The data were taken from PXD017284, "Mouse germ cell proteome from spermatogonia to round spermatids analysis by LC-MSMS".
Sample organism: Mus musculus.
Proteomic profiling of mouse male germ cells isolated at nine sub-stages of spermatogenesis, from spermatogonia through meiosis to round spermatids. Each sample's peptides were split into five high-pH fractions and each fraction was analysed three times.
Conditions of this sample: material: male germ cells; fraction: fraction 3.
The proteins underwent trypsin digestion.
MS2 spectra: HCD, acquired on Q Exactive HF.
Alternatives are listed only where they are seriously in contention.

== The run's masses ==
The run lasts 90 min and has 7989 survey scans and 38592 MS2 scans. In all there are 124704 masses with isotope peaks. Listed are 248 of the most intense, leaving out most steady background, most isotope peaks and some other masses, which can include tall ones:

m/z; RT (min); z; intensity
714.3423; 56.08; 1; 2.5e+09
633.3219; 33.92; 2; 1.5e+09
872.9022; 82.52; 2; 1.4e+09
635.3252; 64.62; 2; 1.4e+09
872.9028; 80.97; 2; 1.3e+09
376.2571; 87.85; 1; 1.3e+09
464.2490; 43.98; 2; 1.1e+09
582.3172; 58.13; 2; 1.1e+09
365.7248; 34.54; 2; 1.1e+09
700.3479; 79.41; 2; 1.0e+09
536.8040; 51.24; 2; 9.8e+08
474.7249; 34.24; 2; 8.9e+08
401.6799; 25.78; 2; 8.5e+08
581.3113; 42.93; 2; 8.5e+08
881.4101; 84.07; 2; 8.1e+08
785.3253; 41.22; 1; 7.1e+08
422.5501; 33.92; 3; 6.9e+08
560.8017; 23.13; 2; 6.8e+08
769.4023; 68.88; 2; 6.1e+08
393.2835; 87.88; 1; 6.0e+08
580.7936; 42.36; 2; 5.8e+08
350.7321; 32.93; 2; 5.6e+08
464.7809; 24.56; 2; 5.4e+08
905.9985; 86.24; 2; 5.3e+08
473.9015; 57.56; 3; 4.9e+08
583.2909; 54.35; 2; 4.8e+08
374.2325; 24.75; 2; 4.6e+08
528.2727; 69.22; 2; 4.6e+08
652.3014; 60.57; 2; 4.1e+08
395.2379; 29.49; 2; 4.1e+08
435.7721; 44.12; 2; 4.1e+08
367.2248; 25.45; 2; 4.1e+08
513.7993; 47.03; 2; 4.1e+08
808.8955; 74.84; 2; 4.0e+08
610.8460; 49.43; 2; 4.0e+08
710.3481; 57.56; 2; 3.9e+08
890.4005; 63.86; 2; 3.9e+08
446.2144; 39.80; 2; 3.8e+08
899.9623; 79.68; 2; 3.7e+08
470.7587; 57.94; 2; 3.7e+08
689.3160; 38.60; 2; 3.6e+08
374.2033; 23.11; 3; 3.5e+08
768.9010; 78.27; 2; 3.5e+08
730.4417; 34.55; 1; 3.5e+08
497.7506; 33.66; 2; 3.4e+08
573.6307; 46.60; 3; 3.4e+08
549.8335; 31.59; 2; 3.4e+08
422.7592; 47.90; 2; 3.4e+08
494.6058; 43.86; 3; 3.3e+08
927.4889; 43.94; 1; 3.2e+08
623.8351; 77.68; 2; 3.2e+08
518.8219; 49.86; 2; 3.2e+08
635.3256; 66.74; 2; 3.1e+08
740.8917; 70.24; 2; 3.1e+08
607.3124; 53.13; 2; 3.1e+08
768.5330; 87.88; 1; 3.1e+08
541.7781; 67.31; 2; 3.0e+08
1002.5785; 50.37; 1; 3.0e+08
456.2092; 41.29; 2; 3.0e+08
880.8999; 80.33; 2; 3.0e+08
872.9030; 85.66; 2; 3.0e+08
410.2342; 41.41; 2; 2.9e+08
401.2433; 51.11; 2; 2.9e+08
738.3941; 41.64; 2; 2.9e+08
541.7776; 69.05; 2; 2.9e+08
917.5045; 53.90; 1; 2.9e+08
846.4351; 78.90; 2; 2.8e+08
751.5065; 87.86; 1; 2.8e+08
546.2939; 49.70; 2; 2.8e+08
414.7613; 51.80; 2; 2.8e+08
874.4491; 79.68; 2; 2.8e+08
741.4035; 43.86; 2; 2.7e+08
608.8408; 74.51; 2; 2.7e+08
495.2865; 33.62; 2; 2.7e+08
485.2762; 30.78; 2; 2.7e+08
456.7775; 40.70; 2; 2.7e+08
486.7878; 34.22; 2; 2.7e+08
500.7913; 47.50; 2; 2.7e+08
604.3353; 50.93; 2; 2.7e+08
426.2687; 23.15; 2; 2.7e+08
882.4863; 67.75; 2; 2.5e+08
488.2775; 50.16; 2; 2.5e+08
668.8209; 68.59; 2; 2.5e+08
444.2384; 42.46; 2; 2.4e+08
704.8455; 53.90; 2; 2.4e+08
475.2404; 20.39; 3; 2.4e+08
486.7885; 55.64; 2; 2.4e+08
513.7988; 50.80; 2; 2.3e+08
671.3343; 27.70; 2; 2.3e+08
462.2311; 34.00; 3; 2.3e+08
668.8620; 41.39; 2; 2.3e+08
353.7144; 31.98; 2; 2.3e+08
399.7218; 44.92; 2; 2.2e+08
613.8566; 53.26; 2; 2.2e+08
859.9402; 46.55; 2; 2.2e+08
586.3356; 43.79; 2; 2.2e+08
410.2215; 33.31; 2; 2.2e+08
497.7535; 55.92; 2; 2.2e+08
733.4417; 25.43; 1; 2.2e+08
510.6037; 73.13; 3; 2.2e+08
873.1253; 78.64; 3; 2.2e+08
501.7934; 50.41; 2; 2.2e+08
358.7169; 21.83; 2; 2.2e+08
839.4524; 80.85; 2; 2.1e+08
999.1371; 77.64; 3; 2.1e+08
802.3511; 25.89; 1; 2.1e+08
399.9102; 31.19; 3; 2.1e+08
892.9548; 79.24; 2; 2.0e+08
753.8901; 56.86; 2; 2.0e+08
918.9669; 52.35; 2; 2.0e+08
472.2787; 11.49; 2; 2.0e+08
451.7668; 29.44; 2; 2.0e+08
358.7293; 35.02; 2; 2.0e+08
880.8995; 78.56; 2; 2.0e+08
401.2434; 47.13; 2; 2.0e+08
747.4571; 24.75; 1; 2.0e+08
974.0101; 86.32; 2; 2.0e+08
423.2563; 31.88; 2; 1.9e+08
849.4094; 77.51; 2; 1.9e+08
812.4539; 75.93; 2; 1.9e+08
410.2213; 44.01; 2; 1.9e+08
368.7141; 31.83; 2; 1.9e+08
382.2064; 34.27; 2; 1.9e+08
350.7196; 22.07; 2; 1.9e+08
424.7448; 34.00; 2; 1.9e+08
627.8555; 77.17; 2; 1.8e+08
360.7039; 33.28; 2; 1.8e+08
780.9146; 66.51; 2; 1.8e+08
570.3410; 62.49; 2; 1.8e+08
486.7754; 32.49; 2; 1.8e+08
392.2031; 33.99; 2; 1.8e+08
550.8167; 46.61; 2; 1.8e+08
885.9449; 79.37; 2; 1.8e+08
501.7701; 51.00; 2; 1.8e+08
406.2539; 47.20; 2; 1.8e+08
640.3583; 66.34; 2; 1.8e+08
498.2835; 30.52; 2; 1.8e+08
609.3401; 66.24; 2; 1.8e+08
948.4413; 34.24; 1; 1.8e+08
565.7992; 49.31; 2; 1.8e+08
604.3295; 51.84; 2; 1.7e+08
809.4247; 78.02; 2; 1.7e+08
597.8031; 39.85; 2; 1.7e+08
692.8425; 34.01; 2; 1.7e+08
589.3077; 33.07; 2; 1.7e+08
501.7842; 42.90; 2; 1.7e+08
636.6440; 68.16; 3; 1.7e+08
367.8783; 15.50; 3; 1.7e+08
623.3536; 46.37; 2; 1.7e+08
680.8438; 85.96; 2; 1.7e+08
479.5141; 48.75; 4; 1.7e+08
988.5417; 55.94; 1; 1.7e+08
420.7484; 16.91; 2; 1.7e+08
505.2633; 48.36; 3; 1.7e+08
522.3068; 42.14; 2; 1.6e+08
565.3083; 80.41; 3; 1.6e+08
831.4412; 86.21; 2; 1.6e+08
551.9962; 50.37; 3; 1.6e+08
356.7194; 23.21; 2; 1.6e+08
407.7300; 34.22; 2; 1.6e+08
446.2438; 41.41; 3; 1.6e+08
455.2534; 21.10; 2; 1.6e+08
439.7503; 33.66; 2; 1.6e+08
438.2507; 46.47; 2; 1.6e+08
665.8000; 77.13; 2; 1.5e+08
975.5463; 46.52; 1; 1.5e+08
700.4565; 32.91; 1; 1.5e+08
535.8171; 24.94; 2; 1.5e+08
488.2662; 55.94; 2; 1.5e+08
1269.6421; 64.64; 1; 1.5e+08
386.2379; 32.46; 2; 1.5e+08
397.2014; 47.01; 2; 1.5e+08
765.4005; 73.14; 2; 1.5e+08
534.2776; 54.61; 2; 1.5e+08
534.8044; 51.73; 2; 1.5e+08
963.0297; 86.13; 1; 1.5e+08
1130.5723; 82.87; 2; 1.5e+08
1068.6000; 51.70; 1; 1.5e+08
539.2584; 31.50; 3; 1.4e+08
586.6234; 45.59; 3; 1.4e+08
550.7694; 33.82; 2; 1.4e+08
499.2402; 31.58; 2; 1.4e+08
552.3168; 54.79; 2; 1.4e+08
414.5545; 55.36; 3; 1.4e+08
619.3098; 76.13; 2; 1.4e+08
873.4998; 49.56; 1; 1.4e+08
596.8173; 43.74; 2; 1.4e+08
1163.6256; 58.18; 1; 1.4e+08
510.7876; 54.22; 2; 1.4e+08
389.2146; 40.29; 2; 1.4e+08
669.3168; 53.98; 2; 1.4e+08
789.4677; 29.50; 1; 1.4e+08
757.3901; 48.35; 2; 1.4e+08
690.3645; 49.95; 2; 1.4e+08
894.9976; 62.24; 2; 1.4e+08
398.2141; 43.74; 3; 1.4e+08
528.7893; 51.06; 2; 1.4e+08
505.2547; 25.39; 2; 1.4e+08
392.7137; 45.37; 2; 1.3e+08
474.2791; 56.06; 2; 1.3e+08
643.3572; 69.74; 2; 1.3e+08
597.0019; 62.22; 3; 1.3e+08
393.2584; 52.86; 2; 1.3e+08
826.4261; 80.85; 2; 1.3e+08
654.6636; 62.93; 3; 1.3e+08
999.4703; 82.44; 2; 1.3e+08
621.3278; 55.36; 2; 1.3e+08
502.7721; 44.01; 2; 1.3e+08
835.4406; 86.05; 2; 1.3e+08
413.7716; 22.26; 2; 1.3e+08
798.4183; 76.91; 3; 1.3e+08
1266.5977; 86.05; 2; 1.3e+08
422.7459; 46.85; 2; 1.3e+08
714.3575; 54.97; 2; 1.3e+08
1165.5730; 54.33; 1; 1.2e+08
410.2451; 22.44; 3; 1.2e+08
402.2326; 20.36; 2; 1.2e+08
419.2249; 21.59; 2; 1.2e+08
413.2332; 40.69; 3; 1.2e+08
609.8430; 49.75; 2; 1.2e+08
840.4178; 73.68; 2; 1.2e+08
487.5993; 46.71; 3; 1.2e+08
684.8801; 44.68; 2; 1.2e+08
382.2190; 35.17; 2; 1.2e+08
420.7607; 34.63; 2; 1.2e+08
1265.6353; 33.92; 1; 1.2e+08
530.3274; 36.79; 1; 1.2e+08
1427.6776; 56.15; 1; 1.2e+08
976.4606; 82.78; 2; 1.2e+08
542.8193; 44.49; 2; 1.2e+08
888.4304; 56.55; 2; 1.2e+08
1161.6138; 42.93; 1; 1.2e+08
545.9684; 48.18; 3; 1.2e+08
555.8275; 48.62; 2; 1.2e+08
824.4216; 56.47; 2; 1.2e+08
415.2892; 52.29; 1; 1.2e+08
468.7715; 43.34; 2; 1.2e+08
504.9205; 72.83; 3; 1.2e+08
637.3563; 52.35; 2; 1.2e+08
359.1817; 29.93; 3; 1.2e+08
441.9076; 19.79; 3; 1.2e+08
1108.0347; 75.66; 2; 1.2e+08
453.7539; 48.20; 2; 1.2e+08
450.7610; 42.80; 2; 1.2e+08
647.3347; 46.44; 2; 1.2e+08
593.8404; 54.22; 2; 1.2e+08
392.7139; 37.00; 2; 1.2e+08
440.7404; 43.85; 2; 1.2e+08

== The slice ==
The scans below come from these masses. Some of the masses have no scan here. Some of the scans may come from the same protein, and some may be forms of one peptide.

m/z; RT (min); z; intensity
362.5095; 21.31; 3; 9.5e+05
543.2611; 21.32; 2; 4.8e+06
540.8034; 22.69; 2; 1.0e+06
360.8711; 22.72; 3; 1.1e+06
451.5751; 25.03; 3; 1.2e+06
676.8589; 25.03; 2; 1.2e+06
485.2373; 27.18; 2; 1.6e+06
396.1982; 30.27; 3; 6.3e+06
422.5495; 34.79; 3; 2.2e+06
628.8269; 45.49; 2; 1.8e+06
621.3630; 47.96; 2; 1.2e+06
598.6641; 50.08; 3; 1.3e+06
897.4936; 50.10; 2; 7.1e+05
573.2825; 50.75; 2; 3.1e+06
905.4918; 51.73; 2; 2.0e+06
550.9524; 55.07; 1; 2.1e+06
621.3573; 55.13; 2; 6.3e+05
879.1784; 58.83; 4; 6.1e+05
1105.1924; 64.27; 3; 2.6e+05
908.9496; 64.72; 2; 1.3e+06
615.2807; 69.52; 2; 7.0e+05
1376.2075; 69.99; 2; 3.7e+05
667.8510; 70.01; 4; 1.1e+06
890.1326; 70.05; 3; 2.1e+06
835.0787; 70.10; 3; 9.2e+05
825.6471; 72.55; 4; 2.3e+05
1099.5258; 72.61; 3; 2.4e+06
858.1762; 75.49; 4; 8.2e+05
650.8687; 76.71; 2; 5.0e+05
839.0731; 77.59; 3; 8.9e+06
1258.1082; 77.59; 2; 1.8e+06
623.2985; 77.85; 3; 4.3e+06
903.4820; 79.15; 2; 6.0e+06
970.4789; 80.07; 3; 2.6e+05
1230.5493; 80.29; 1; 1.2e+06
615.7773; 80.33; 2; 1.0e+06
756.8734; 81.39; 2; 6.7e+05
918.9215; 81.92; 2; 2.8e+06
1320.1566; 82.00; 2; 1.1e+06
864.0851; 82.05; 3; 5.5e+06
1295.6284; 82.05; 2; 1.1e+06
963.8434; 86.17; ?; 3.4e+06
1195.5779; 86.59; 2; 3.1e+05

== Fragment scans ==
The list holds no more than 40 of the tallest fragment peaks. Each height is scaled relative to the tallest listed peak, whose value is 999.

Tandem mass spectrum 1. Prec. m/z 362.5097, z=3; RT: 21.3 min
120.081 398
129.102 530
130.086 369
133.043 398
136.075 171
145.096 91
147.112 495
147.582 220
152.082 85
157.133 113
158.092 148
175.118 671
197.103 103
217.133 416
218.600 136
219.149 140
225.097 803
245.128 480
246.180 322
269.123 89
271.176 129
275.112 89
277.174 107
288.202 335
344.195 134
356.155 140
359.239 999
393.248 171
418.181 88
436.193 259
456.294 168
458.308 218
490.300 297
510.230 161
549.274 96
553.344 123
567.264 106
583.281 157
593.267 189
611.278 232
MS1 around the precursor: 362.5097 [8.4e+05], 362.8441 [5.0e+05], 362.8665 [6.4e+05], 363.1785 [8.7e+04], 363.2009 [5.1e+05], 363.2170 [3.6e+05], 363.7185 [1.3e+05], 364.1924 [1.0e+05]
Proposed peptide: HSPNC(+57.02)PFVK
How sure: very strong
Source protein: Dual E2 ubiquitin-conjugating enzyme/E3 ubiquitin-protein ligase BIRC6 (Birc6, O88738)
Fragment ions: 120.081 imm(F), 129.102 y1-H2O, 130.086 y1-NH3, 133.043 imm(C(cam)), 147.112 y1, 197.103 a2, 218.600 b4²⁺, 225.097 b2, 246.180 y2, 344.195 internal PFV, 393.248 y3, 418.181 b4-H2O, 436.193 b4, 490.300 y4

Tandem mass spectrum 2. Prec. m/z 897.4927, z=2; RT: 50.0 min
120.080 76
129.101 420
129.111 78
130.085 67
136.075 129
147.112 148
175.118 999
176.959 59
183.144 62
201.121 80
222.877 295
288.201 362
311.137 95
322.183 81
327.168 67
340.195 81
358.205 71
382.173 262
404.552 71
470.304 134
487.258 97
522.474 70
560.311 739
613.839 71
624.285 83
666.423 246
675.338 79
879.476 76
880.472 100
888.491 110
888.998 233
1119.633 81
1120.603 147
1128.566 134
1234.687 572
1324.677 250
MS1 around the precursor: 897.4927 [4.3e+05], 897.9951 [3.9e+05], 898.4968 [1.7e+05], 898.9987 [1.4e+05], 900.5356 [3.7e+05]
Proposed peptide: RVTIPVPAGVEDGQTVR
How sure: strong
Source protein: DnaJ homolog subfamily A member 3, mitochondrial (Dnaja3, Q99M87)
Fragment ions: 129.111 a1, 175.118 y1, 201.121 internal VT, 340.195 b3-NH3, 358.205 y3-NH3, 470.304 b4, 560.311 y5, 666.423 b6, 675.338 y6, 888.491 precursor-H2O²⁺, 888.998 precursor-H2O²⁺ iso1, 1119.633 b11, 1128.566 y11, 1234.687 b12, 1324.677 y13

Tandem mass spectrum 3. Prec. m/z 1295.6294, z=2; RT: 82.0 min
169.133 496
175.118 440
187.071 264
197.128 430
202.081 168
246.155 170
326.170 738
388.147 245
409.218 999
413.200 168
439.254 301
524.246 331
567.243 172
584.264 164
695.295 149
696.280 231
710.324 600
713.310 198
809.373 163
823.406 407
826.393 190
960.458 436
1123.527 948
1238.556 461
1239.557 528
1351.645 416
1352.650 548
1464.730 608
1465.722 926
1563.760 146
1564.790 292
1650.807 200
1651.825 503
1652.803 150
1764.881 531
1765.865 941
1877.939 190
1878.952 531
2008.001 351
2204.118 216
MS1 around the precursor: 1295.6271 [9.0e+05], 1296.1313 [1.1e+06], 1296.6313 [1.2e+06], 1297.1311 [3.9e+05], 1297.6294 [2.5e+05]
Proposed peptide: GENSPVEINSVLLDYHLWDYAR
How sure: very strong
Source protein: Queuosine 5'-phosphate N-glycosylase/hydrolase (QNG1, G3X8U3)
Fragment ions: 169.133 internal PV-CO, 175.118 y1, 187.071 b2, 197.128 internal PV, 202.081 internal NS, 246.155 y2, 326.170 internal PVE, 388.147 b4, 409.218 y3, 413.200 internal SPVE, 439.254 internal PVEI, 524.246 y4, 567.243 b6-NH3, 584.264 b6, 695.295 b7-H2O, 696.280 b7-NH3, 710.324 y5, 713.310 b7, 809.373 b8-NH3, 823.406 y6, 826.393 b8, 960.458 y7, 1123.527 y8, 1238.556 y9, 1239.557 y9 iso1, 1351.645 y10, 1352.650 y10 iso1, 1464.730 y11, 1465.722 y11 iso1, 1650.807 y13, 1764.881 y14, 1877.939 y15

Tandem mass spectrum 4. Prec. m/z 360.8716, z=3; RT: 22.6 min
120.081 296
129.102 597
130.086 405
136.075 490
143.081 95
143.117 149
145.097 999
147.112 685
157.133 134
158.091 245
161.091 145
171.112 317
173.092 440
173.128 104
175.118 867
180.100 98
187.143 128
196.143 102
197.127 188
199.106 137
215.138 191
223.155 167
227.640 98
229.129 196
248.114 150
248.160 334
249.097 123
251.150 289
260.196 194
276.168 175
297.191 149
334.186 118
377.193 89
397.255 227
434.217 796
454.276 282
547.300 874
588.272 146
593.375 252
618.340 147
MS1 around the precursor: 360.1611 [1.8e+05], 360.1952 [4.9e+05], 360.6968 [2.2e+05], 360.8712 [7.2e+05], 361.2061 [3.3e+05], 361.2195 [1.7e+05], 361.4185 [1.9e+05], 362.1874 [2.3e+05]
Proposed peptide: TPTSTPVHLK
How sure: very strong
Source protein: YEATS domain-containing protein 2 (Yeats2, Q3TUF7)
Fragment ions: 129.102 y1-H2O, 130.086 y1-NH3, 147.112 y1, 171.112 a2, 199.106 b2, 260.196 y2, 297.191 y5²⁺, 334.186 internal PVH, 397.255 y3, 593.375 y5

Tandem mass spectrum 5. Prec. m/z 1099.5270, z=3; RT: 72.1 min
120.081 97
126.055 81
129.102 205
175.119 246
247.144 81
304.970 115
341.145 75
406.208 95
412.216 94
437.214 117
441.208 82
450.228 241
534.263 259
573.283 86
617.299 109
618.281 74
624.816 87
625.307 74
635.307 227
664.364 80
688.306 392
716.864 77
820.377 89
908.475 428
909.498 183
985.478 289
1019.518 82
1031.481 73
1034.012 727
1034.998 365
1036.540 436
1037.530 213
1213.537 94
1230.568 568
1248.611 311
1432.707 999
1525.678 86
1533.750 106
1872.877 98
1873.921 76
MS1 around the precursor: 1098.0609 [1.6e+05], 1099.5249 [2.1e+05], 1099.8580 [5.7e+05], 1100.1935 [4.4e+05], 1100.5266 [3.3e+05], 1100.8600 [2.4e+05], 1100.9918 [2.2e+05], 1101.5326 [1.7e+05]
Proposed peptide: DKESLDPSNLMPPPNQTPSPDQPFTLSTSR
How sure: strong
Source protein: Holocytochrome c-type synthase (Hccs, P53702)
Fragment ions: 120.081 imm(F), 175.119 y1, 341.145 internal PDQ, 406.208 internal PPPN, 412.216 internal PSNL, 437.214 internal PPNQ, 441.208 internal PNQT, 450.228 y4, 534.263 internal PPPNQ, 573.283 b5, 624.816 y11²⁺, 664.364 y6, 688.306 b6, 716.864 y13²⁺, 908.475 y8, 985.478 y18²⁺, 1019.518 y9-NH3, 1034.012 y19²⁺, 1036.540 y9, 1213.537 b11-NH3, 1230.568 b11, 1248.611 y11, 1432.707 y13, 1533.750 y14, 1872.877 y17

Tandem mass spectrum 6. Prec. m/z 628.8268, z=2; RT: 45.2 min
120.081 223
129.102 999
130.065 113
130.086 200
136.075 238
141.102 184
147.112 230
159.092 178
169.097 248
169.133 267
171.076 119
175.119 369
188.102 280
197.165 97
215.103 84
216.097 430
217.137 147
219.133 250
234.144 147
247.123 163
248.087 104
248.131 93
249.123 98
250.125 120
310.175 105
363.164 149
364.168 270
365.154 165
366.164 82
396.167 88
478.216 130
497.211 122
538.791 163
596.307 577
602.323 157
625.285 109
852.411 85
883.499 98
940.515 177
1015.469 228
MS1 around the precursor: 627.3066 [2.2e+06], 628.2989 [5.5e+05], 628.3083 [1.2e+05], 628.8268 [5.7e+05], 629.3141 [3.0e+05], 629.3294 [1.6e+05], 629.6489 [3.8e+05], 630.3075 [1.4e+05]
Proposed peptide: KIYGGLFSEDK
How sure: very strong
Source protein: Serine/threonine-protein kinase 31 (Stk31, Q99MW1)
Fragment ions: 120.081 imm(F), 129.102 y1-H2O, 130.086 y1-NH3, 136.075 imm(Y), 147.112 y1, 478.216 y4, 625.285 y5, 852.411 y8, 1015.469 y9

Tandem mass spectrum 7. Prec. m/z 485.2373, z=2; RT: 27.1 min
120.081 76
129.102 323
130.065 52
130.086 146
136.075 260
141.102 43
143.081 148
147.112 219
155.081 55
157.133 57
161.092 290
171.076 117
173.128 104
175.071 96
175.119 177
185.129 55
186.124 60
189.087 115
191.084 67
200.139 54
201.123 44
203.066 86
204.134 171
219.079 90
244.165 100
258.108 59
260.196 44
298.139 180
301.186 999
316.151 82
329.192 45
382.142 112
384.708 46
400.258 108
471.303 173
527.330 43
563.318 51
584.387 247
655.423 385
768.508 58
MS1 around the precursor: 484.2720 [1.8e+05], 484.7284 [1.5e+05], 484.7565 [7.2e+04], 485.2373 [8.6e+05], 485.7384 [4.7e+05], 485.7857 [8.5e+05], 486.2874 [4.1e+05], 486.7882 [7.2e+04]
Proposed peptide: TSSMYVPGK
How sure: very strong
Source protein: Prefoldin subunit 5 (Pfdn5, Q9WU28)
Fragment ions: 129.102 y1-H2O, 130.086 y1-NH3, 136.075 imm(Y), 147.112 y1, 155.081 internal PG, 161.092 a2, 171.076 b2-H2O, 175.071 internal SS, 186.124 y2-H2O, 189.087 b2, 191.084 internal SM-CO, 204.134 y2, 219.079 internal SM, 258.108 b3-H2O, 301.186 y3, 382.142 internal SMY, 400.258 y4, 563.318 y5

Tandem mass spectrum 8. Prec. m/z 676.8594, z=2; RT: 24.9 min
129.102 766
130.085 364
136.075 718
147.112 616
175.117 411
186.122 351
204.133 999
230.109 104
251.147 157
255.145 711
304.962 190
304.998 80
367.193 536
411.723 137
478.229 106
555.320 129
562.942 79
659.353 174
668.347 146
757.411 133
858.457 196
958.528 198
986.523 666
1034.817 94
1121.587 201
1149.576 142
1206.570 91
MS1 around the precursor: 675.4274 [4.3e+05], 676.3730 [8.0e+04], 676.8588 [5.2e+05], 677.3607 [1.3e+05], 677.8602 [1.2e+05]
Proposed peptide: RGEVLTTTQYGK
How sure: very strong
Source protein: FMR1-interacting protein NUFIP1 (Nufip1, Q9QXX8)
Fragment ions: 129.102 y1-H2O, 130.085 y1-NH3, 136.075 imm(Y), 147.112 y1, 186.122 y2-H2O, 204.133 y2, 230.109 internal TQ, 367.193 y3, 478.229 y4-NH3, 555.320 b5, 668.347 precursor-NH3²⁺, 757.411 b7, 858.457 b8, 958.528 a9, 986.523 b9, 1121.587 y10-H2O, 1149.576 b10

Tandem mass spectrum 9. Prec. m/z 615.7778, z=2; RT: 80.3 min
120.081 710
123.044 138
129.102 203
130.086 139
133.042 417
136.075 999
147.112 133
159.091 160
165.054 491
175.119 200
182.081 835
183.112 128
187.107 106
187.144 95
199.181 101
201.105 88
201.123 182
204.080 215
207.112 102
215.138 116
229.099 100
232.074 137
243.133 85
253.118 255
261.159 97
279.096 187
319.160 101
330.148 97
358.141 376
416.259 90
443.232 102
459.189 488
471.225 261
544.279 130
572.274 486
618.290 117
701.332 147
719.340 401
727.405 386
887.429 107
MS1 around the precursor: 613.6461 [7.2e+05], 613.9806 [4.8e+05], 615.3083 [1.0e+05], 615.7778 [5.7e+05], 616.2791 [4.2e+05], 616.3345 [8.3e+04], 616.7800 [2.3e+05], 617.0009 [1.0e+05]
Proposed peptide: TPMEIFVC(+57.02)AY
How sure: very strong
Source protein: Vitamin D-binding protein (GC, Q3MHN5, Bos taurus), a common contaminant
Fragment ions: 120.081 imm(F), 133.042 imm(C(cam)), 136.075 imm(Y), 182.081 y1, 201.105 internal PM-CO, 204.080 internal C(+57.02)A-CO, 215.138 internal EI-CO, 229.099 internal PM, 232.074 internal C(+57.02)A, 243.133 internal EI, 253.118 y2, 261.159 internal IF, 330.148 b3, 358.141 internal PME, 459.189 b4, 471.225 internal PMEI, 544.279 a5, 572.274 b5, 618.290 internal PMEIF, 701.332 b6-H2O, 719.340 b6

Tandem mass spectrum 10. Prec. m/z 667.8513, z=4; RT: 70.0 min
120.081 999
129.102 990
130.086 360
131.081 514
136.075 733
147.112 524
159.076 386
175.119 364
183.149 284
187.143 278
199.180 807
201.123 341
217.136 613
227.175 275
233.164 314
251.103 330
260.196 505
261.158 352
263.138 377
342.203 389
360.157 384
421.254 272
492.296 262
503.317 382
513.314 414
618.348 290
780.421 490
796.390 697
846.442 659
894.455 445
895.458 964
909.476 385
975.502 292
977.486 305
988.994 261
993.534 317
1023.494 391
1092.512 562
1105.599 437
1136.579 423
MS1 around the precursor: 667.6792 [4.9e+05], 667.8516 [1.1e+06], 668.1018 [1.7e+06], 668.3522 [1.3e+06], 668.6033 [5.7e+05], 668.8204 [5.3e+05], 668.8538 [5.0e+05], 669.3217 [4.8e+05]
Proposed peptide: GTIGLIHAVANNQDKLEFEDGSVLK
How sure: strong
Source protein: Ubiquitin carboxyl-terminal hydrolase isozyme L1 (Uchl1, Q9R0P9)
Fragment ions: 120.081 imm(F), 129.102 y1-H2O, 130.086 y1-NH3, 131.081 a2, 147.112 y1, 159.076 b2, 260.196 y2, 421.254 internal GLIH, 503.317 y5, 618.348 y6, 894.455 y8, 988.994 y18²⁺, 1023.494 y9, 1136.579 y10

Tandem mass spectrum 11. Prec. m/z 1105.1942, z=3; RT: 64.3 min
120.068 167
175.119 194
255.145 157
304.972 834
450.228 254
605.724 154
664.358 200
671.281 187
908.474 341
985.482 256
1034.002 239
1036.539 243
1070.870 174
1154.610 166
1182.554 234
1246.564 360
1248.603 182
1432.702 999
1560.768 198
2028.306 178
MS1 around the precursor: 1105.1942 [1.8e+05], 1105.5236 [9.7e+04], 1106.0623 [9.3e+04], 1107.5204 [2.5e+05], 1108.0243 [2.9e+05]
Proposed peptide: DKESLDPSNLM(+15.99)PPPNQTPSPDQPFTLSTSR at M+1
How sure: strong
Source protein: Holocytochrome c-type synthase (Hccs, P53702)
Fragment ions: 175.119 y1, 450.228 y4, 664.358 y6, 671.281 b6-NH3, 908.474 y8, 985.482 y18²⁺, 1034.002 y19²⁺, 1036.539 y9, 1182.554 b11-CH4SO, 1246.564 b11, 1248.603 y11, 1432.702 y13

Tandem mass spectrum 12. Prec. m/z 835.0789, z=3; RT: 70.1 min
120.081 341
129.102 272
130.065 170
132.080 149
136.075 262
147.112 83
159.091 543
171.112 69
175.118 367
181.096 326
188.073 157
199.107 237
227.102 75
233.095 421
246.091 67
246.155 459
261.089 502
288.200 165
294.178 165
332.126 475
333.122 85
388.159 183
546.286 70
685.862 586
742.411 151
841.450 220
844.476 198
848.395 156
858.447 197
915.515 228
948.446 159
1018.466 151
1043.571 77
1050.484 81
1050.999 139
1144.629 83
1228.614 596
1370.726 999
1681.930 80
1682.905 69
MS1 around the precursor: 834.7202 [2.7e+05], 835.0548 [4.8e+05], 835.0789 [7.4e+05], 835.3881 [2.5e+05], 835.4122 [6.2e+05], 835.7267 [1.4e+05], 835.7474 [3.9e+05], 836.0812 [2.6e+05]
Proposed peptide: WSNMATMPTLPETQAGIKEEIR
How sure: very strong
Source protein: RalA-binding protein 1 (Ralbp1, Q62172)
Fragment ions: 159.091 imm(W), 171.112 internal GI, 175.118 y1, 181.096 internal PT-H2O, 199.107 internal PT, 227.102 internal PE, 233.095 internal TM, 246.091 internal NM, 288.200 y2, 333.122 internal SNM, 388.159 b3, 546.286 y4, 685.862 y12²⁺, 742.411 y13²⁺, 841.450 y15²⁺, 844.476 y7, 915.515 y8, 1043.571 y9, 1144.629 y10, 1370.726 y12, 1681.930 y15

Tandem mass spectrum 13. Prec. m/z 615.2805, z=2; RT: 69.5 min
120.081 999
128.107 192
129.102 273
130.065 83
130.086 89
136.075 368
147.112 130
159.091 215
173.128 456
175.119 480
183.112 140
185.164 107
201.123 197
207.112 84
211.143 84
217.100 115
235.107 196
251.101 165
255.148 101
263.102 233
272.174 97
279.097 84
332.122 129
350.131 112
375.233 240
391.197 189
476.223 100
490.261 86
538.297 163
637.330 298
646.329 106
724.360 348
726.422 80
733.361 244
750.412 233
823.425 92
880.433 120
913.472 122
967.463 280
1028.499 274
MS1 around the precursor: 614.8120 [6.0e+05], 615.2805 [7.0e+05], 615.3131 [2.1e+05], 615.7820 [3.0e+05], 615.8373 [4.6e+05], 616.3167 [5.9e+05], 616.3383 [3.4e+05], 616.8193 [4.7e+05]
Proposed peptide: FDSFSAVWDR
How sure: very strong
Source protein: Holocytochrome c-type synthase (Hccs, P53702)
Fragment ions: 120.081 imm(F), 159.091 imm(W), 175.119 y1, 235.107 a2, 263.102 b2, 332.122 b3-H2O, 350.131 b3, 476.223 y3, 646.329 y5, 733.361 y6, 880.433 y7, 967.463 y8

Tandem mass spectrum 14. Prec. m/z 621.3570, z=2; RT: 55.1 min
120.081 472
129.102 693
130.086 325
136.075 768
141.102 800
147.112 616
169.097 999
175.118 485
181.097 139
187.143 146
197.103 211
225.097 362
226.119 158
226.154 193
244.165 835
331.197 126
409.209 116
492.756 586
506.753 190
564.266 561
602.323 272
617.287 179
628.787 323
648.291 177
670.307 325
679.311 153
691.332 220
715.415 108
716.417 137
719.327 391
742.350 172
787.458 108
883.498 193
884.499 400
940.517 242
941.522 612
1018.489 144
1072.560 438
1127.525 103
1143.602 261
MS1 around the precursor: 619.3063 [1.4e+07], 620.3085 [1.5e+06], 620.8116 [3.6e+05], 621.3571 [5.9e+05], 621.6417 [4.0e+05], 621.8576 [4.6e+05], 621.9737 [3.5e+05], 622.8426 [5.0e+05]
Proposed peptide: not identified

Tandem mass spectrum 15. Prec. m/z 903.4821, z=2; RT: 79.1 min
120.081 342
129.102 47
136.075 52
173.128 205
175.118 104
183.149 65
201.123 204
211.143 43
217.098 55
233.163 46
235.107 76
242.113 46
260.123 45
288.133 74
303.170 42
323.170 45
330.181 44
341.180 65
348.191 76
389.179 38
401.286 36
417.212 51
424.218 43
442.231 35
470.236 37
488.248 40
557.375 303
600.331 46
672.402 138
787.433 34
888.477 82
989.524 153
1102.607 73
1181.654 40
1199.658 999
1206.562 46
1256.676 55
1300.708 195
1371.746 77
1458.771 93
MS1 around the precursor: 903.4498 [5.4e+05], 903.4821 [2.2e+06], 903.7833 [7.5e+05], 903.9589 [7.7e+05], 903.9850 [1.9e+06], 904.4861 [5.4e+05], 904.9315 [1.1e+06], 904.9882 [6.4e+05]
Proposed peptide: SLFSATPLTTDDGVLLR
How sure: very strong
Source protein: Dual E2 ubiquitin-conjugating enzyme/E3 ubiquitin-protein ligase BIRC6 (Birc6, O88738)
Fragment ions: 120.081 imm(F), 173.128 a2, 175.118 y1, 183.149 internal PL-CO, 201.123 b2, 211.143 internal PL, 217.098 internal FS-H2O, 235.107 internal FS, 242.113 internal SAT-H2O, 260.123 internal SAT, 330.181 b3-H2O, 348.191 b3, 401.286 y3, 417.212 b4-H2O, 488.248 b5-H2O, 557.375 y5, 600.331 y11²⁺, 672.402 y6, 787.433 y7, 888.477 y8, 989.524 y9, 1102.607 y10, 1181.654 y11-H2O, 1199.658 y11, 1300.708 y12, 1371.746 y13, 1458.771 y14

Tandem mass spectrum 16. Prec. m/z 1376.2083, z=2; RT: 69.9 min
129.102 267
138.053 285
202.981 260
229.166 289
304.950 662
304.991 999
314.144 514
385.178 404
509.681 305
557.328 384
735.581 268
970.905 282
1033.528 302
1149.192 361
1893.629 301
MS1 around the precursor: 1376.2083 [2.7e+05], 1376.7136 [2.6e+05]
Proposed peptide: NAQAPLSLTESHLATLASSSQSPEAIK
How sure: weak
Source protein: Dual E2 ubiquitin-conjugating enzyme/E3 ubiquitin-protein ligase BIRC6 (Birc6, O88738), if the peptide is right
Fragment ions: 129.102 y1-H2O, 314.144 b3, 385.178 b4, 557.328 y5, 1033.528 y10

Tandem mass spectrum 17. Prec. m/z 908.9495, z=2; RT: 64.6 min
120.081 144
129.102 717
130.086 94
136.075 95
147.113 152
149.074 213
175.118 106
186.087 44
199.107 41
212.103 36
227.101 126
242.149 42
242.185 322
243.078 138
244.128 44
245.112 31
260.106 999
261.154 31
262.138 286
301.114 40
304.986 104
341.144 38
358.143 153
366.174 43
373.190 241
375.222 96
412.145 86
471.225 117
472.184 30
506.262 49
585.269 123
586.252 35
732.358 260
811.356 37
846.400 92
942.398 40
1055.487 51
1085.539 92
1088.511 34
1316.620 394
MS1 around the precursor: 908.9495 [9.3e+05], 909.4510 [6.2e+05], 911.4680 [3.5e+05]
Proposed peptide: MQLKPMEINPEMLN(+0.98)K
How sure: very strong
Source protein: Ubiquitin carboxyl-terminal hydrolase isozyme L1 (Uchl1, Q9R0P9)
Fragment ions: 129.102 y1-H2O, 130.086 y1-NH3, 147.113 y1, 199.107 internal PE-CO, 212.103 internal NP, 227.101 internal PE, 242.149 internal QL, 242.185 internal LK, 243.078 b2-NH3, 244.128 y2-H2O, 245.112 y2-NH3, 260.106 b2, 262.138 y2, 341.144 internal NPE, 358.143 internal PME, 373.190 b3, 375.222 y3, 471.225 internal PMEI, 472.184 internal NPEM, 506.262 y4, 585.269 internal PMEIN, 586.252 internal PEMLN(+0.98), 732.358 y6, 846.400 y7, 1085.539 b9, 1316.620 y11

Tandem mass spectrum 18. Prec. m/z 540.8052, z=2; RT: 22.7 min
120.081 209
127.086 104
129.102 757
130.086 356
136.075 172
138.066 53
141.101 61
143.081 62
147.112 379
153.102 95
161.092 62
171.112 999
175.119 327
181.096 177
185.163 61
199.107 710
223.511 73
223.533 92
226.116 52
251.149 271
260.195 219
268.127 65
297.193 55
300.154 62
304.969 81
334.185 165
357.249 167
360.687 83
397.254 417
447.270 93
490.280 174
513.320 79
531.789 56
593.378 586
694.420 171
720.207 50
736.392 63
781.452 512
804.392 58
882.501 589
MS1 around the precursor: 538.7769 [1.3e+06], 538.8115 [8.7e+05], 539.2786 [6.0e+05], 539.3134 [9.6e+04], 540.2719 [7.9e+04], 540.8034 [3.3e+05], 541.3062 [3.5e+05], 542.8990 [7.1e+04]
The same neutral mass as scan 4, in a different charge state and at about the same time. The peaks in common include scan 4's b2, y1, y2, y3, y5 and y5²⁺.
Proposed peptide: TPTSTPVHLK
How sure: very strong
Source protein: YEATS domain-containing protein 2 (Yeats2, Q3TUF7)
Fragment ions: 129.102 y1-H2O, 130.086 y1-NH3, 147.112 y1, 171.112 a2, 181.096 b2-H2O, 199.107 b2, 251.149 internal HL, 260.195 y2, 297.193 y5²⁺, 300.154 b3, 334.185 internal PVH, 397.254 y3, 447.270 internal PVHL, 490.280 y9²⁺, 593.378 y5, 694.420 y6, 781.452 y7, 882.501 y8

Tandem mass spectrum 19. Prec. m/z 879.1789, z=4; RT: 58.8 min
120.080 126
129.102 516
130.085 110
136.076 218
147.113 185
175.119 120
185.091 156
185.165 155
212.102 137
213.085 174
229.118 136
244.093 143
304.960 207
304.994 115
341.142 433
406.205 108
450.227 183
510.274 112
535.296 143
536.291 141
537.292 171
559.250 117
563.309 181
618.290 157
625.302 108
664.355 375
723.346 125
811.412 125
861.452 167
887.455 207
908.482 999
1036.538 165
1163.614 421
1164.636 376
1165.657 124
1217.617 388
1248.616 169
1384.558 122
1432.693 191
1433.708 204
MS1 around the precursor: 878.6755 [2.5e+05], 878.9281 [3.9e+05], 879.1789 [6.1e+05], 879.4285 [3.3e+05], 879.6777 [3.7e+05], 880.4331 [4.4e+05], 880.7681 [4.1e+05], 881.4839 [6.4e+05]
Proposed peptide: AKDKESLDPSNLM(+15.99)PPPNQTPSPDQPFTLSTSR at M+2
How sure: strong
Source protein: Holocytochrome c-type synthase (Hccs, P53702)
Fragment ions: 120.080 imm(F), 175.119 y1, 341.142 internal PDQ, 406.205 internal PPPN, 450.227 y4, 559.250 internal PSNLM(+15.99), 563.309 y5, 664.355 y6, 723.346 b13²⁺, 811.412 b15-H2O²⁺, 887.455 b8, 908.482 y8, 1036.538 y9, 1248.616 y11, 1432.693 y13, 1433.708 y13 iso1

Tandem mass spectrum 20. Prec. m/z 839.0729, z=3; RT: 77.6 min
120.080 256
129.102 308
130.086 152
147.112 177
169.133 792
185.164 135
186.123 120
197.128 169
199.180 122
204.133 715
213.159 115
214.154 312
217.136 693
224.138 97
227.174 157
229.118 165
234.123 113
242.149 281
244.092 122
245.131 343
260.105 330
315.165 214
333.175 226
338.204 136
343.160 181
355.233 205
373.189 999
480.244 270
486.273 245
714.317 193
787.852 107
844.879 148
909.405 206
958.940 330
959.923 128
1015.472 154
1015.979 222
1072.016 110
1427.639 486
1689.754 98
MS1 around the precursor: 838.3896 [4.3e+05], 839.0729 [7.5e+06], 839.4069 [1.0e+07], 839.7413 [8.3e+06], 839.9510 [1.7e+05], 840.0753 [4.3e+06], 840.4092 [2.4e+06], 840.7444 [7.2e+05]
Proposed peptide: LMQLIVENFPSYRDEAEFEGK
How sure: very strong
Source protein: Queuosine 5'-phosphate N-glycosylase/hydrolase (QNG1, G3X8U3)
Fragment ions: 120.080 imm(F), 129.102 y1-H2O, 130.086 y1-NH3, 147.112 y1, 185.164 internal IV-CO, 186.123 y2-H2O, 199.180 internal LI-CO, 204.133 y2, 213.159 internal IV, 214.154 internal QL-CO, 217.136 a2, 227.174 internal LI, 229.118 internal VE, 242.149 internal QL, 244.092 internal EN, 245.131 b2, 260.105 internal MQ, 315.165 y3-H2O, 333.175 y3, 343.160 internal VEN, 355.233 internal QLI, 373.189 b3, 480.244 y4, 486.273 b4, 714.317 y12²⁺, 787.852 y13²⁺, 844.879 y14²⁺, 909.405 y15²⁺, 958.940 y16²⁺, 1015.472 y17²⁺, 1015.979 y17²⁺ iso1, 1072.016 y18²⁺, 1427.639 y12

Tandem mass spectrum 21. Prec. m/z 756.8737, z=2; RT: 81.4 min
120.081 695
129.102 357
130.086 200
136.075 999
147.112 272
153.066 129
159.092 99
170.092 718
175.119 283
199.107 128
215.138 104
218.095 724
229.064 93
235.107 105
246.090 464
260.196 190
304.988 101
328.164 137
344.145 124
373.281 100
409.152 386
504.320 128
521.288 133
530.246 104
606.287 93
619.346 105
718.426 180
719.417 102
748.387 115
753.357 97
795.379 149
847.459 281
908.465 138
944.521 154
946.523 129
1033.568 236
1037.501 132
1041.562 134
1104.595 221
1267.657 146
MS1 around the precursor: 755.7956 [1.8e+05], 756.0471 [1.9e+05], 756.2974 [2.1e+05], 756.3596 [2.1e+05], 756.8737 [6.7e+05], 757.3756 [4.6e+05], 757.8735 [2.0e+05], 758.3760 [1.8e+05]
Proposed peptide: NMYASVVEDMILK
How sure: very strong
Source protein: YEATS domain-containing protein 2 (Yeats2, Q3TUF7)
Fragment ions: 129.102 y1-H2O, 130.086 y1-NH3, 136.075 imm(Y), 147.112 y1, 218.095 a2, 229.064 b2-NH3, 235.107 internal YA, 246.090 b2, 260.196 y2, 344.145 internal VED, 373.281 y3, 409.152 b3, 504.320 y4, 619.346 y5, 748.387 y6, 847.459 y7, 946.523 y8, 1033.568 y9, 1104.595 y10, 1267.657 y11

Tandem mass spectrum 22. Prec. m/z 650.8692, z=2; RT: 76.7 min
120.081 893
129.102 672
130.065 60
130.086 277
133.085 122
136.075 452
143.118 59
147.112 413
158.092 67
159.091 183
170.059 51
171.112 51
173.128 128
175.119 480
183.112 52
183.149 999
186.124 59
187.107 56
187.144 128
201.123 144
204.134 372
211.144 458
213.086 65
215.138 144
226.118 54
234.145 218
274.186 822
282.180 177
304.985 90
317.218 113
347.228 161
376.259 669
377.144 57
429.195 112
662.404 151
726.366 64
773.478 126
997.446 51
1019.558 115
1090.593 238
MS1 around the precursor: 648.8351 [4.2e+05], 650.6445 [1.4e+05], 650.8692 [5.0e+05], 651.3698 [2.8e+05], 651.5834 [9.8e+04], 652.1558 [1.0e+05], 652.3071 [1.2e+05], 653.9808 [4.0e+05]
Proposed peptide: PLAEDITTILSK
How sure: very strong
Source protein: Vitamin D-binding protein (GC, Q3MHN5, Bos taurus), a common contaminant
Fragment ions: 129.102 y1-H2O, 130.086 y1-NH3, 147.112 y1, 183.149 a2, 211.144 b2, 234.145 y2, 282.180 b3, 347.228 y3, 429.195 internal LAED, 662.404 y6, 1019.558 y9, 1090.593 y10

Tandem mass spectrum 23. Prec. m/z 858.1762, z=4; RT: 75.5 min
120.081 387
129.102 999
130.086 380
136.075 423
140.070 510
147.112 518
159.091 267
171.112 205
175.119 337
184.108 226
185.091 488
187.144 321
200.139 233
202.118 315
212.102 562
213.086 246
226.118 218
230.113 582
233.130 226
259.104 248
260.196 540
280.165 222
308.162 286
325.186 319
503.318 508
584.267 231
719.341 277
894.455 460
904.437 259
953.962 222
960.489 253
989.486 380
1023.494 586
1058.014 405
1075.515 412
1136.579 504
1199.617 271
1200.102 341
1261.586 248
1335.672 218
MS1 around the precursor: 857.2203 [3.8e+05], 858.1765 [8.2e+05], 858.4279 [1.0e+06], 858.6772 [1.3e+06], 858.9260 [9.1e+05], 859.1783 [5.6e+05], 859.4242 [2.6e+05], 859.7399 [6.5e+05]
Proposed peptide: QTIGNSC(+57.02)GTIGLIHAVANN(+0.98)QDKLEFEDGSVLK
How sure: weak
Could also be: QTIGNSC(+57.02)GTIGLIHAVAN(+0.98)NQDKLEFEDGSVLK [weak]
The site of the modification is ambiguous.
Source protein: Ubiquitin carboxyl-terminal hydrolase isozyme L1 (Uchl1, Q9R0P9)
Fragment ions (best match): 120.081 imm(F), 129.102 y1-H2O, 130.086 y1-NH3, 147.112 y1, 171.112 internal IG, 202.118 a2, 212.102 b2-H2O, 213.086 b2-NH3, 230.113 b2, 259.104 internal GNS, 260.196 y2, 325.186 b3-H2O, 503.318 y5, 584.267 b6-NH3, 894.455 y8, 904.437 y16²⁺, 953.962 y17²⁺, 989.486 y18²⁺, 1023.494 y9, 1058.014 y19²⁺, 1136.579 y10, 1199.617 y22²⁺

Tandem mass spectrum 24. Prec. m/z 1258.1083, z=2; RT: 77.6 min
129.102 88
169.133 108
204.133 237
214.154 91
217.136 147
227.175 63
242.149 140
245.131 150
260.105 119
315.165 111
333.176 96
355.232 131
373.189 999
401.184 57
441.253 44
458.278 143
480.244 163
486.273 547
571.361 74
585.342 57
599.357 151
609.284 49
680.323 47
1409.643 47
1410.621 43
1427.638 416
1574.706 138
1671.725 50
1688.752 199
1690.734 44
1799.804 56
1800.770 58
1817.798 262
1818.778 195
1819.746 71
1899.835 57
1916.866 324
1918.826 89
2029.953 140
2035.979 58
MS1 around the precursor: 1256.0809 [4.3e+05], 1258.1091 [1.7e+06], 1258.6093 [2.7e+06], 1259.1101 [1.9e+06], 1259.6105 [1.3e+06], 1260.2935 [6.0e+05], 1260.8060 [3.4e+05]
The same neutral mass as scan 20, in a different charge state and at about the same time. The peaks in common include that scan's b2, b3, b4, y2, y3, y4 and y12.
Proposed peptide: LMQLIVENFPSYRDEAEFEGK
How sure: very strong
Source protein: Queuosine 5'-phosphate N-glycosylase/hydrolase (QNG1, G3X8U3)
Fragment ions: 129.102 y1-H2O, 204.133 y2, 214.154 internal QL-CO, 217.136 a2, 227.175 internal LI, 242.149 internal QL, 245.131 b2, 260.105 internal MQ, 315.165 y3-H2O, 333.176 y3, 355.232 internal QLI, 373.189 b3, 458.278 a4, 480.244 y4, 486.273 b4, 571.361 a5, 599.357 b5, 609.284 y5, 680.323 y6, 1410.621 y12-NH3, 1427.638 y12, 1574.706 y13, 1671.725 y14-NH3, 1688.752 y14, 1800.770 y15-NH3, 1817.798 y15, 1899.835 y16-NH3, 1916.866 y16, 2029.953 y17, 2035.979 b17

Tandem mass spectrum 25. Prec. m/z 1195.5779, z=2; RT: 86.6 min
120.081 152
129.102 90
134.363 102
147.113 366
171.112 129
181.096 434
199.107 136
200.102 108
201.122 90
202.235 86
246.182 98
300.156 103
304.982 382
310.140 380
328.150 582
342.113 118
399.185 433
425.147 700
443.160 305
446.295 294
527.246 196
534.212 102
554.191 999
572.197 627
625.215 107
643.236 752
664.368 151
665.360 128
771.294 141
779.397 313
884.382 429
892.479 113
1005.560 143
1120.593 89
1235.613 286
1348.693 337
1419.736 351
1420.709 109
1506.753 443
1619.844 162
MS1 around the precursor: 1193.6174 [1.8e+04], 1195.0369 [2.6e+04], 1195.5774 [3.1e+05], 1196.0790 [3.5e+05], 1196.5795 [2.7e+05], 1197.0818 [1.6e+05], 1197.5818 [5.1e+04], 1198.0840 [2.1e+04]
Proposed peptide: no reliable match

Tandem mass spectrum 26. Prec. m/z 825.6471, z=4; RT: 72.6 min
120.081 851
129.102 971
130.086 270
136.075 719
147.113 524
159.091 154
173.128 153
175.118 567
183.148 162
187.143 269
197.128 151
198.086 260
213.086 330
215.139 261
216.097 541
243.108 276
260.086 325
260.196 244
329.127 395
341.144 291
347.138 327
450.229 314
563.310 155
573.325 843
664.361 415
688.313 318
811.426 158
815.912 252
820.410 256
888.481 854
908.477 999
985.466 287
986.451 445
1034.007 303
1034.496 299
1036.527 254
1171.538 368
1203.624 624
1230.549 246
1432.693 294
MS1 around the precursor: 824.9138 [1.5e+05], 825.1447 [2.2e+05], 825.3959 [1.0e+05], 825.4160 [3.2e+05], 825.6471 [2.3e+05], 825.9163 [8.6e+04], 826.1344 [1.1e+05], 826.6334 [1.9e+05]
Proposed peptide: DKESLDPSNLMPPPNQTPSPDQPFTLSTSR at M+3
How sure: strong
Source protein: Holocytochrome c-type synthase (Hccs, P53702)
Fragment ions: 120.081 imm(F), 175.118 y1, 341.144 internal PDQ, 450.229 y4, 563.310 y5, 664.361 y6, 688.313 b6, 811.426 y7, 908.477 y8, 985.466 y18²⁺, 986.451 b9, 1034.007 y19²⁺, 1036.527 y9, 1230.549 b11, 1432.693 y13

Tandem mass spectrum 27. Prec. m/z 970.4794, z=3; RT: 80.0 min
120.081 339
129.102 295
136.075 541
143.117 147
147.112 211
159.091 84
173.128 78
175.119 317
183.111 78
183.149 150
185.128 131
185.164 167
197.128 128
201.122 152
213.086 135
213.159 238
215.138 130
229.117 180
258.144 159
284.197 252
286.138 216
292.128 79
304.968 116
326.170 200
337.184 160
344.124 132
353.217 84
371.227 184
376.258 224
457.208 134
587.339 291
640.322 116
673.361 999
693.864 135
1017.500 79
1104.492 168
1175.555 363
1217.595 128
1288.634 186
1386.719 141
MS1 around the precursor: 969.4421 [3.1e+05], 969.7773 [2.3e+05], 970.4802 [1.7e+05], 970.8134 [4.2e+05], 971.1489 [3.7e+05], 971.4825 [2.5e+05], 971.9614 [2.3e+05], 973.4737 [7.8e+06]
Proposed peptide: LN(+0.98)GLSSDSTIDILYQLGTTQDPGTKDR
How sure: strong
Source protein: Dual E2 ubiquitin-conjugating enzyme/E3 ubiquitin-protein ligase BIRC6 (Birc6, O88738)
Fragment ions: 136.075 imm(Y), 175.119 y1, 197.128 internal TI-H2O, 201.122 a2, 213.086 internal DP, 215.138 internal TI, 229.117 b2, 258.144 a3, 286.138 b3, 292.128 internal YQ, 337.184 y6²⁺, 673.361 y6, 1017.500 y9, 1104.492 b11, 1175.555 y11, 1217.595 b12, 1288.634 y12

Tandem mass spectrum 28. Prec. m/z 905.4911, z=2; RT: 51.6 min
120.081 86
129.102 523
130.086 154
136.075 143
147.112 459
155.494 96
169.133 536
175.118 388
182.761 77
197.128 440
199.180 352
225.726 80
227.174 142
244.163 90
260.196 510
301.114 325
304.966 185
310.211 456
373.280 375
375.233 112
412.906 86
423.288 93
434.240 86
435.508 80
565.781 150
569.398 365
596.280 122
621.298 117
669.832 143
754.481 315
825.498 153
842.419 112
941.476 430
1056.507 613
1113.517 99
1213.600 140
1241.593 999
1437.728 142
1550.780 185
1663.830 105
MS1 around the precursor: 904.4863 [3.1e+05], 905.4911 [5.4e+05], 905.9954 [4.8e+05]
Proposed peptide: RPLVC(+57.02)SEVN(+0.98)GQPVLLK
How sure: very strong
Source protein: Serine/threonine-protein kinase 31 (Stk31, Q99MW1)
Fragment ions: 129.102 y1-H2O, 130.086 y1-NH3, 147.112 y1, 169.133 internal PV-CO, 197.128 internal PV, 199.180 internal LL-CO, 227.174 internal LL, 260.196 y2, 301.114 internal N(+0.98)GQ, 310.211 internal PLV, 373.280 y3, 569.398 y5, 621.298 b11²⁺, 669.832 b12²⁺, 754.481 y7, 842.419 b7, 941.476 b8, 1056.507 b9, 1113.517 b10, 1213.600 a11, 1241.593 b11, 1437.728 b13, 1550.780 b14

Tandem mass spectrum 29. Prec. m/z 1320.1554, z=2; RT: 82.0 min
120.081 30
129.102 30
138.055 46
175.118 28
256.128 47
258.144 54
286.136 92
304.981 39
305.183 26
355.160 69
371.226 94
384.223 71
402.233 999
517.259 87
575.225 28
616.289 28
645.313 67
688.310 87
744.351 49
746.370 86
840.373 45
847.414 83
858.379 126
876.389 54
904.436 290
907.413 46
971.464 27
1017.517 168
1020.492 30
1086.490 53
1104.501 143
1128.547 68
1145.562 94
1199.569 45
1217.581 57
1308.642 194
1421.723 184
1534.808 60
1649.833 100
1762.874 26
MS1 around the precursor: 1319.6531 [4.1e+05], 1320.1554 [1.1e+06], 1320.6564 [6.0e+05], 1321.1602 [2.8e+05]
Proposed peptide: LN(+0.98)GLSSDSTIDILYQLGTTQDPGTK at M+1
How sure: strong
Source protein: Dual E2 ubiquitin-conjugating enzyme/E3 ubiquitin-protein ligase BIRC6 (Birc6, O88738)
Fragment ions: 129.102 y1-H2O, 256.128 internal PGT, 258.144 a3, 286.136 b3, 305.183 y3, 384.223 y4-H2O, 402.233 y4, 517.259 y5, 645.313 y6, 688.310 b7, 746.370 y7, 847.414 y8, 858.379 b9-H2O, 876.389 b9, 904.436 y9, 971.464 b10-H2O, 1017.517 y10, 1086.490 b11-H2O, 1104.501 b11, 1128.547 y11-NH3, 1145.562 y11, 1199.569 b12-H2O, 1217.581 b12, 1308.642 y12, 1421.723 y13, 1534.808 y14, 1649.833 y15

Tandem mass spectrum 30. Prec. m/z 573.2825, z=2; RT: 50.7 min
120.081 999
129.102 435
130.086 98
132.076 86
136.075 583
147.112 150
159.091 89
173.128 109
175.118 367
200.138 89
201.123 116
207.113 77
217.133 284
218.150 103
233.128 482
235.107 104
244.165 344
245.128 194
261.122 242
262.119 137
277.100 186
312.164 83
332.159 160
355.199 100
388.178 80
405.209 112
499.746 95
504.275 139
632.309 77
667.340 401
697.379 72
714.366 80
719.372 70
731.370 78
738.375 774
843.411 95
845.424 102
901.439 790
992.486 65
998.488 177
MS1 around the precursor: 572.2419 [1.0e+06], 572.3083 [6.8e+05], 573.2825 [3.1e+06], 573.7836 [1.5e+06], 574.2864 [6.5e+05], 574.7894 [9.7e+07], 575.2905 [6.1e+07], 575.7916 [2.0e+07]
Proposed peptide: FPYAYVTER
How sure: very strong
Source protein: Nonsense-mediated mRNA decay factor SMG8 (Smg8, Q8VE18)
Fragment ions: 120.081 imm(F), 136.075 imm(Y), 173.128 internal VT-CO, 175.118 y1, 201.123 internal VT, 207.113 internal YA-CO, 217.133 a2, 233.128 internal PY-CO, 235.107 internal YA, 245.128 b2, 261.122 internal PY, 332.159 internal PYA, 388.178 y3-NH3, 405.209 y3, 499.746 y8²⁺, 504.275 y4, 667.340 y5, 738.375 y6, 901.439 y7, 998.488 y8

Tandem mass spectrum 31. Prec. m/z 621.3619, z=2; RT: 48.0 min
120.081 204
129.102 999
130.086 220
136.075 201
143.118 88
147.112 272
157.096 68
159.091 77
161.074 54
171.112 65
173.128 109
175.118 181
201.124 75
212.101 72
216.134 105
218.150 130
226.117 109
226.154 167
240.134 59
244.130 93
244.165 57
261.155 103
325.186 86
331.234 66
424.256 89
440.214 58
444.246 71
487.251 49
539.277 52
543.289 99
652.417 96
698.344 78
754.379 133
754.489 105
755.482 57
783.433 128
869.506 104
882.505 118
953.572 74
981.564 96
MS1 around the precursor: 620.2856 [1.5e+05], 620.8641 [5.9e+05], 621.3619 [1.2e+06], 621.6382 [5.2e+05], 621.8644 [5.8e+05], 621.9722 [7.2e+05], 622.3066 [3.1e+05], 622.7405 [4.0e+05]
Proposed peptide: GLVDRLEVVNK
How sure: very strong
Source protein: Mitochondrial inner membrane m-AAA protease component AFG3L1 (Afg3l1, Q920A7)
Fragment ions: 129.102 y1-H2O, 130.086 y1-NH3, 143.118 a2, 147.112 y1, 171.112 b2, 244.130 y2-NH3, 261.155 y2, 783.433 b7, 882.505 b8, 953.572 a9, 981.564 b9

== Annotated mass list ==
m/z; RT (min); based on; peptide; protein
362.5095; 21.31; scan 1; HSPNC(+57.02)PFVK; Birc6
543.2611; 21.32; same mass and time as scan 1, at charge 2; HSPNC(+57.02)PFVK; Birc6
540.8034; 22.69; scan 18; TPTSTPVHLK; Yeats2
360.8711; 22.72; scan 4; TPTSTPVHLK; Yeats2
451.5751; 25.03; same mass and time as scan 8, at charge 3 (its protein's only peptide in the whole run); RGEVLTTTQYGK; Nufip1 (rests on one peptide)
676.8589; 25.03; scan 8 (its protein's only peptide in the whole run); RGEVLTTTQYGK; Nufip1 (rests on one peptide)
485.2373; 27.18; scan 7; TSSMYVPGK; Pfdn5
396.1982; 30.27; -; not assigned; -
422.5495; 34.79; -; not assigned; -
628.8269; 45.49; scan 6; KIYGGLFSEDK; Stk31
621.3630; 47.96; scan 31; GLVDRLEVVNK; Afg3l1
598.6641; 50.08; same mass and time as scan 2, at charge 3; RVTIPVPAGVEDGQTVR; Dnaja3
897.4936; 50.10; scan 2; RVTIPVPAGVEDGQTVR; Dnaja3
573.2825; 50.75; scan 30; FPYAYVTER; Smg8
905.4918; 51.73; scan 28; RPLVC(+57.02)SEVN(+0.98)GQPVLLK; Stk31
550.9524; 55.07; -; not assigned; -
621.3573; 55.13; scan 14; not assigned; -
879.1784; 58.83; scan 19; AKDKESLDPSNLM(+15.99)PPPNQTPSPDQPFTLSTSR at M+2; Hccs
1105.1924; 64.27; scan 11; DKESLDPSNLM(+15.99)PPPNQTPSPDQPFTLSTSR at M+1; Hccs
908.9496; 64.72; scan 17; MQLKPMEINPEMLN(+0.98)K; Uchl1
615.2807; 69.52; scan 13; FDSFSAVWDR; Hccs
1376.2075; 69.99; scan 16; NAQAPLSLTESHLATLASSSQSPEAIK (uncertain); Birc6, if the peptide is right
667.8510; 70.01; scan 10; GTIGLIHAVANNQDKLEFEDGSVLK; Uchl1
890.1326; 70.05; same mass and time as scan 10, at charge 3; GTIGLIHAVANNQDKLEFEDGSVLK; Uchl1
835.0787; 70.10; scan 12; WSNMATMPTLPETQAGIKEEIR; Ralbp1
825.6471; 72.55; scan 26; DKESLDPSNLMPPPNQTPSPDQPFTLSTSR at M+3; Hccs
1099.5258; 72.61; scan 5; DKESLDPSNLMPPPNQTPSPDQPFTLSTSR; Hccs
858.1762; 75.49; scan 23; QTIGNSC(+57.02)GTIGLIHAVANN(+0.98)QDKLEFEDGSVLK (site uncertain); Uchl1
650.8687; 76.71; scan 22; PLAEDITTILSK; GC of Bos taurus, a contaminant
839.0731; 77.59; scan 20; LMQLIVENFPSYRDEAEFEGK; QNG1
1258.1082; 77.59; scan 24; LMQLIVENFPSYRDEAEFEGK; QNG1
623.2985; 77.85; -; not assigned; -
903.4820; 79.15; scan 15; SLFSATPLTTDDGVLLR; Birc6
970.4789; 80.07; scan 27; LN(+0.98)GLSSDSTIDILYQLGTTQDPGTKDR; Birc6
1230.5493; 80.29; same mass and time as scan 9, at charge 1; TPMEIFVC(+57.02)AY; GC of Bos taurus, a contaminant
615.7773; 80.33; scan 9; TPMEIFVC(+57.02)AY; GC of Bos taurus, a contaminant
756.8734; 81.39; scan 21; NMYASVVEDMILK; Yeats2
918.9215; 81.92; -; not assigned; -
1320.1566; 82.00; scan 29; LN(+0.98)GLSSDSTIDILYQLGTTQDPGTK at M+1; Birc6
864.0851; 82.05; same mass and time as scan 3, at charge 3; GENSPVEINSVLLDYHLWDYAR; QNG1
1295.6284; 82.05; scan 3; GENSPVEINSVLLDYHLWDYAR; QNG1
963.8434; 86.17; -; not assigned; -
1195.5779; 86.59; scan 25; not assigned; -

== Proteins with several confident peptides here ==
- Scans 1, 15, 27 and 29: 4 peptides of Dual E2 ubiquitin-conjugating enzyme/E3 ubiquitin-protein ligase BIRC6 (Birc6, O88738). These scans cover residues 354-362, 3446-3472 and 4243-4259 of its 4882 residues. Scan 16 may belong here too.
- Scans 3, 20 and 24: 2 peptides of Queuosine 5'-phosphate N-glycosylase/hydrolase (QNG1, G3X8U3). These scans cover residues 179-199 and 298-319 of its 338 residues.
- Scans 4, 18 and 21: 2 peptides of YEATS domain-containing protein 2 (Yeats2, Q3TUF7). These scans cover residues 477-486 and 1335-1347 of its 1407 residues.
- Scans 5, 11, 13, 19 and 26: 3 peptides of Holocytochrome c-type synthase (Hccs, P53702). These scans cover residues 77-108 and 253-262 of its 272 residues.
- Scans 6 and 28: 2 peptides of Serine/threonine-protein kinase 31 (Stk31, Q99MW1). These scans cover residues 83-93 and 744-759 of its 1018 residues.
- Scans 9 and 22: 2 peptides of Vitamin D-binding protein (GC, Q3MHN5, Bos taurus), a common contaminant. These scans cover residues 253-264 and 303-312 of its 474 residues.
- Scans 10, 17 and 23: 3 peptides of Ubiquitin carboxyl-terminal hydrolase isozyme L1 (Uchl1, Q9R0P9). These scans cover residues 1-15 and 84-115 of its 223 residues.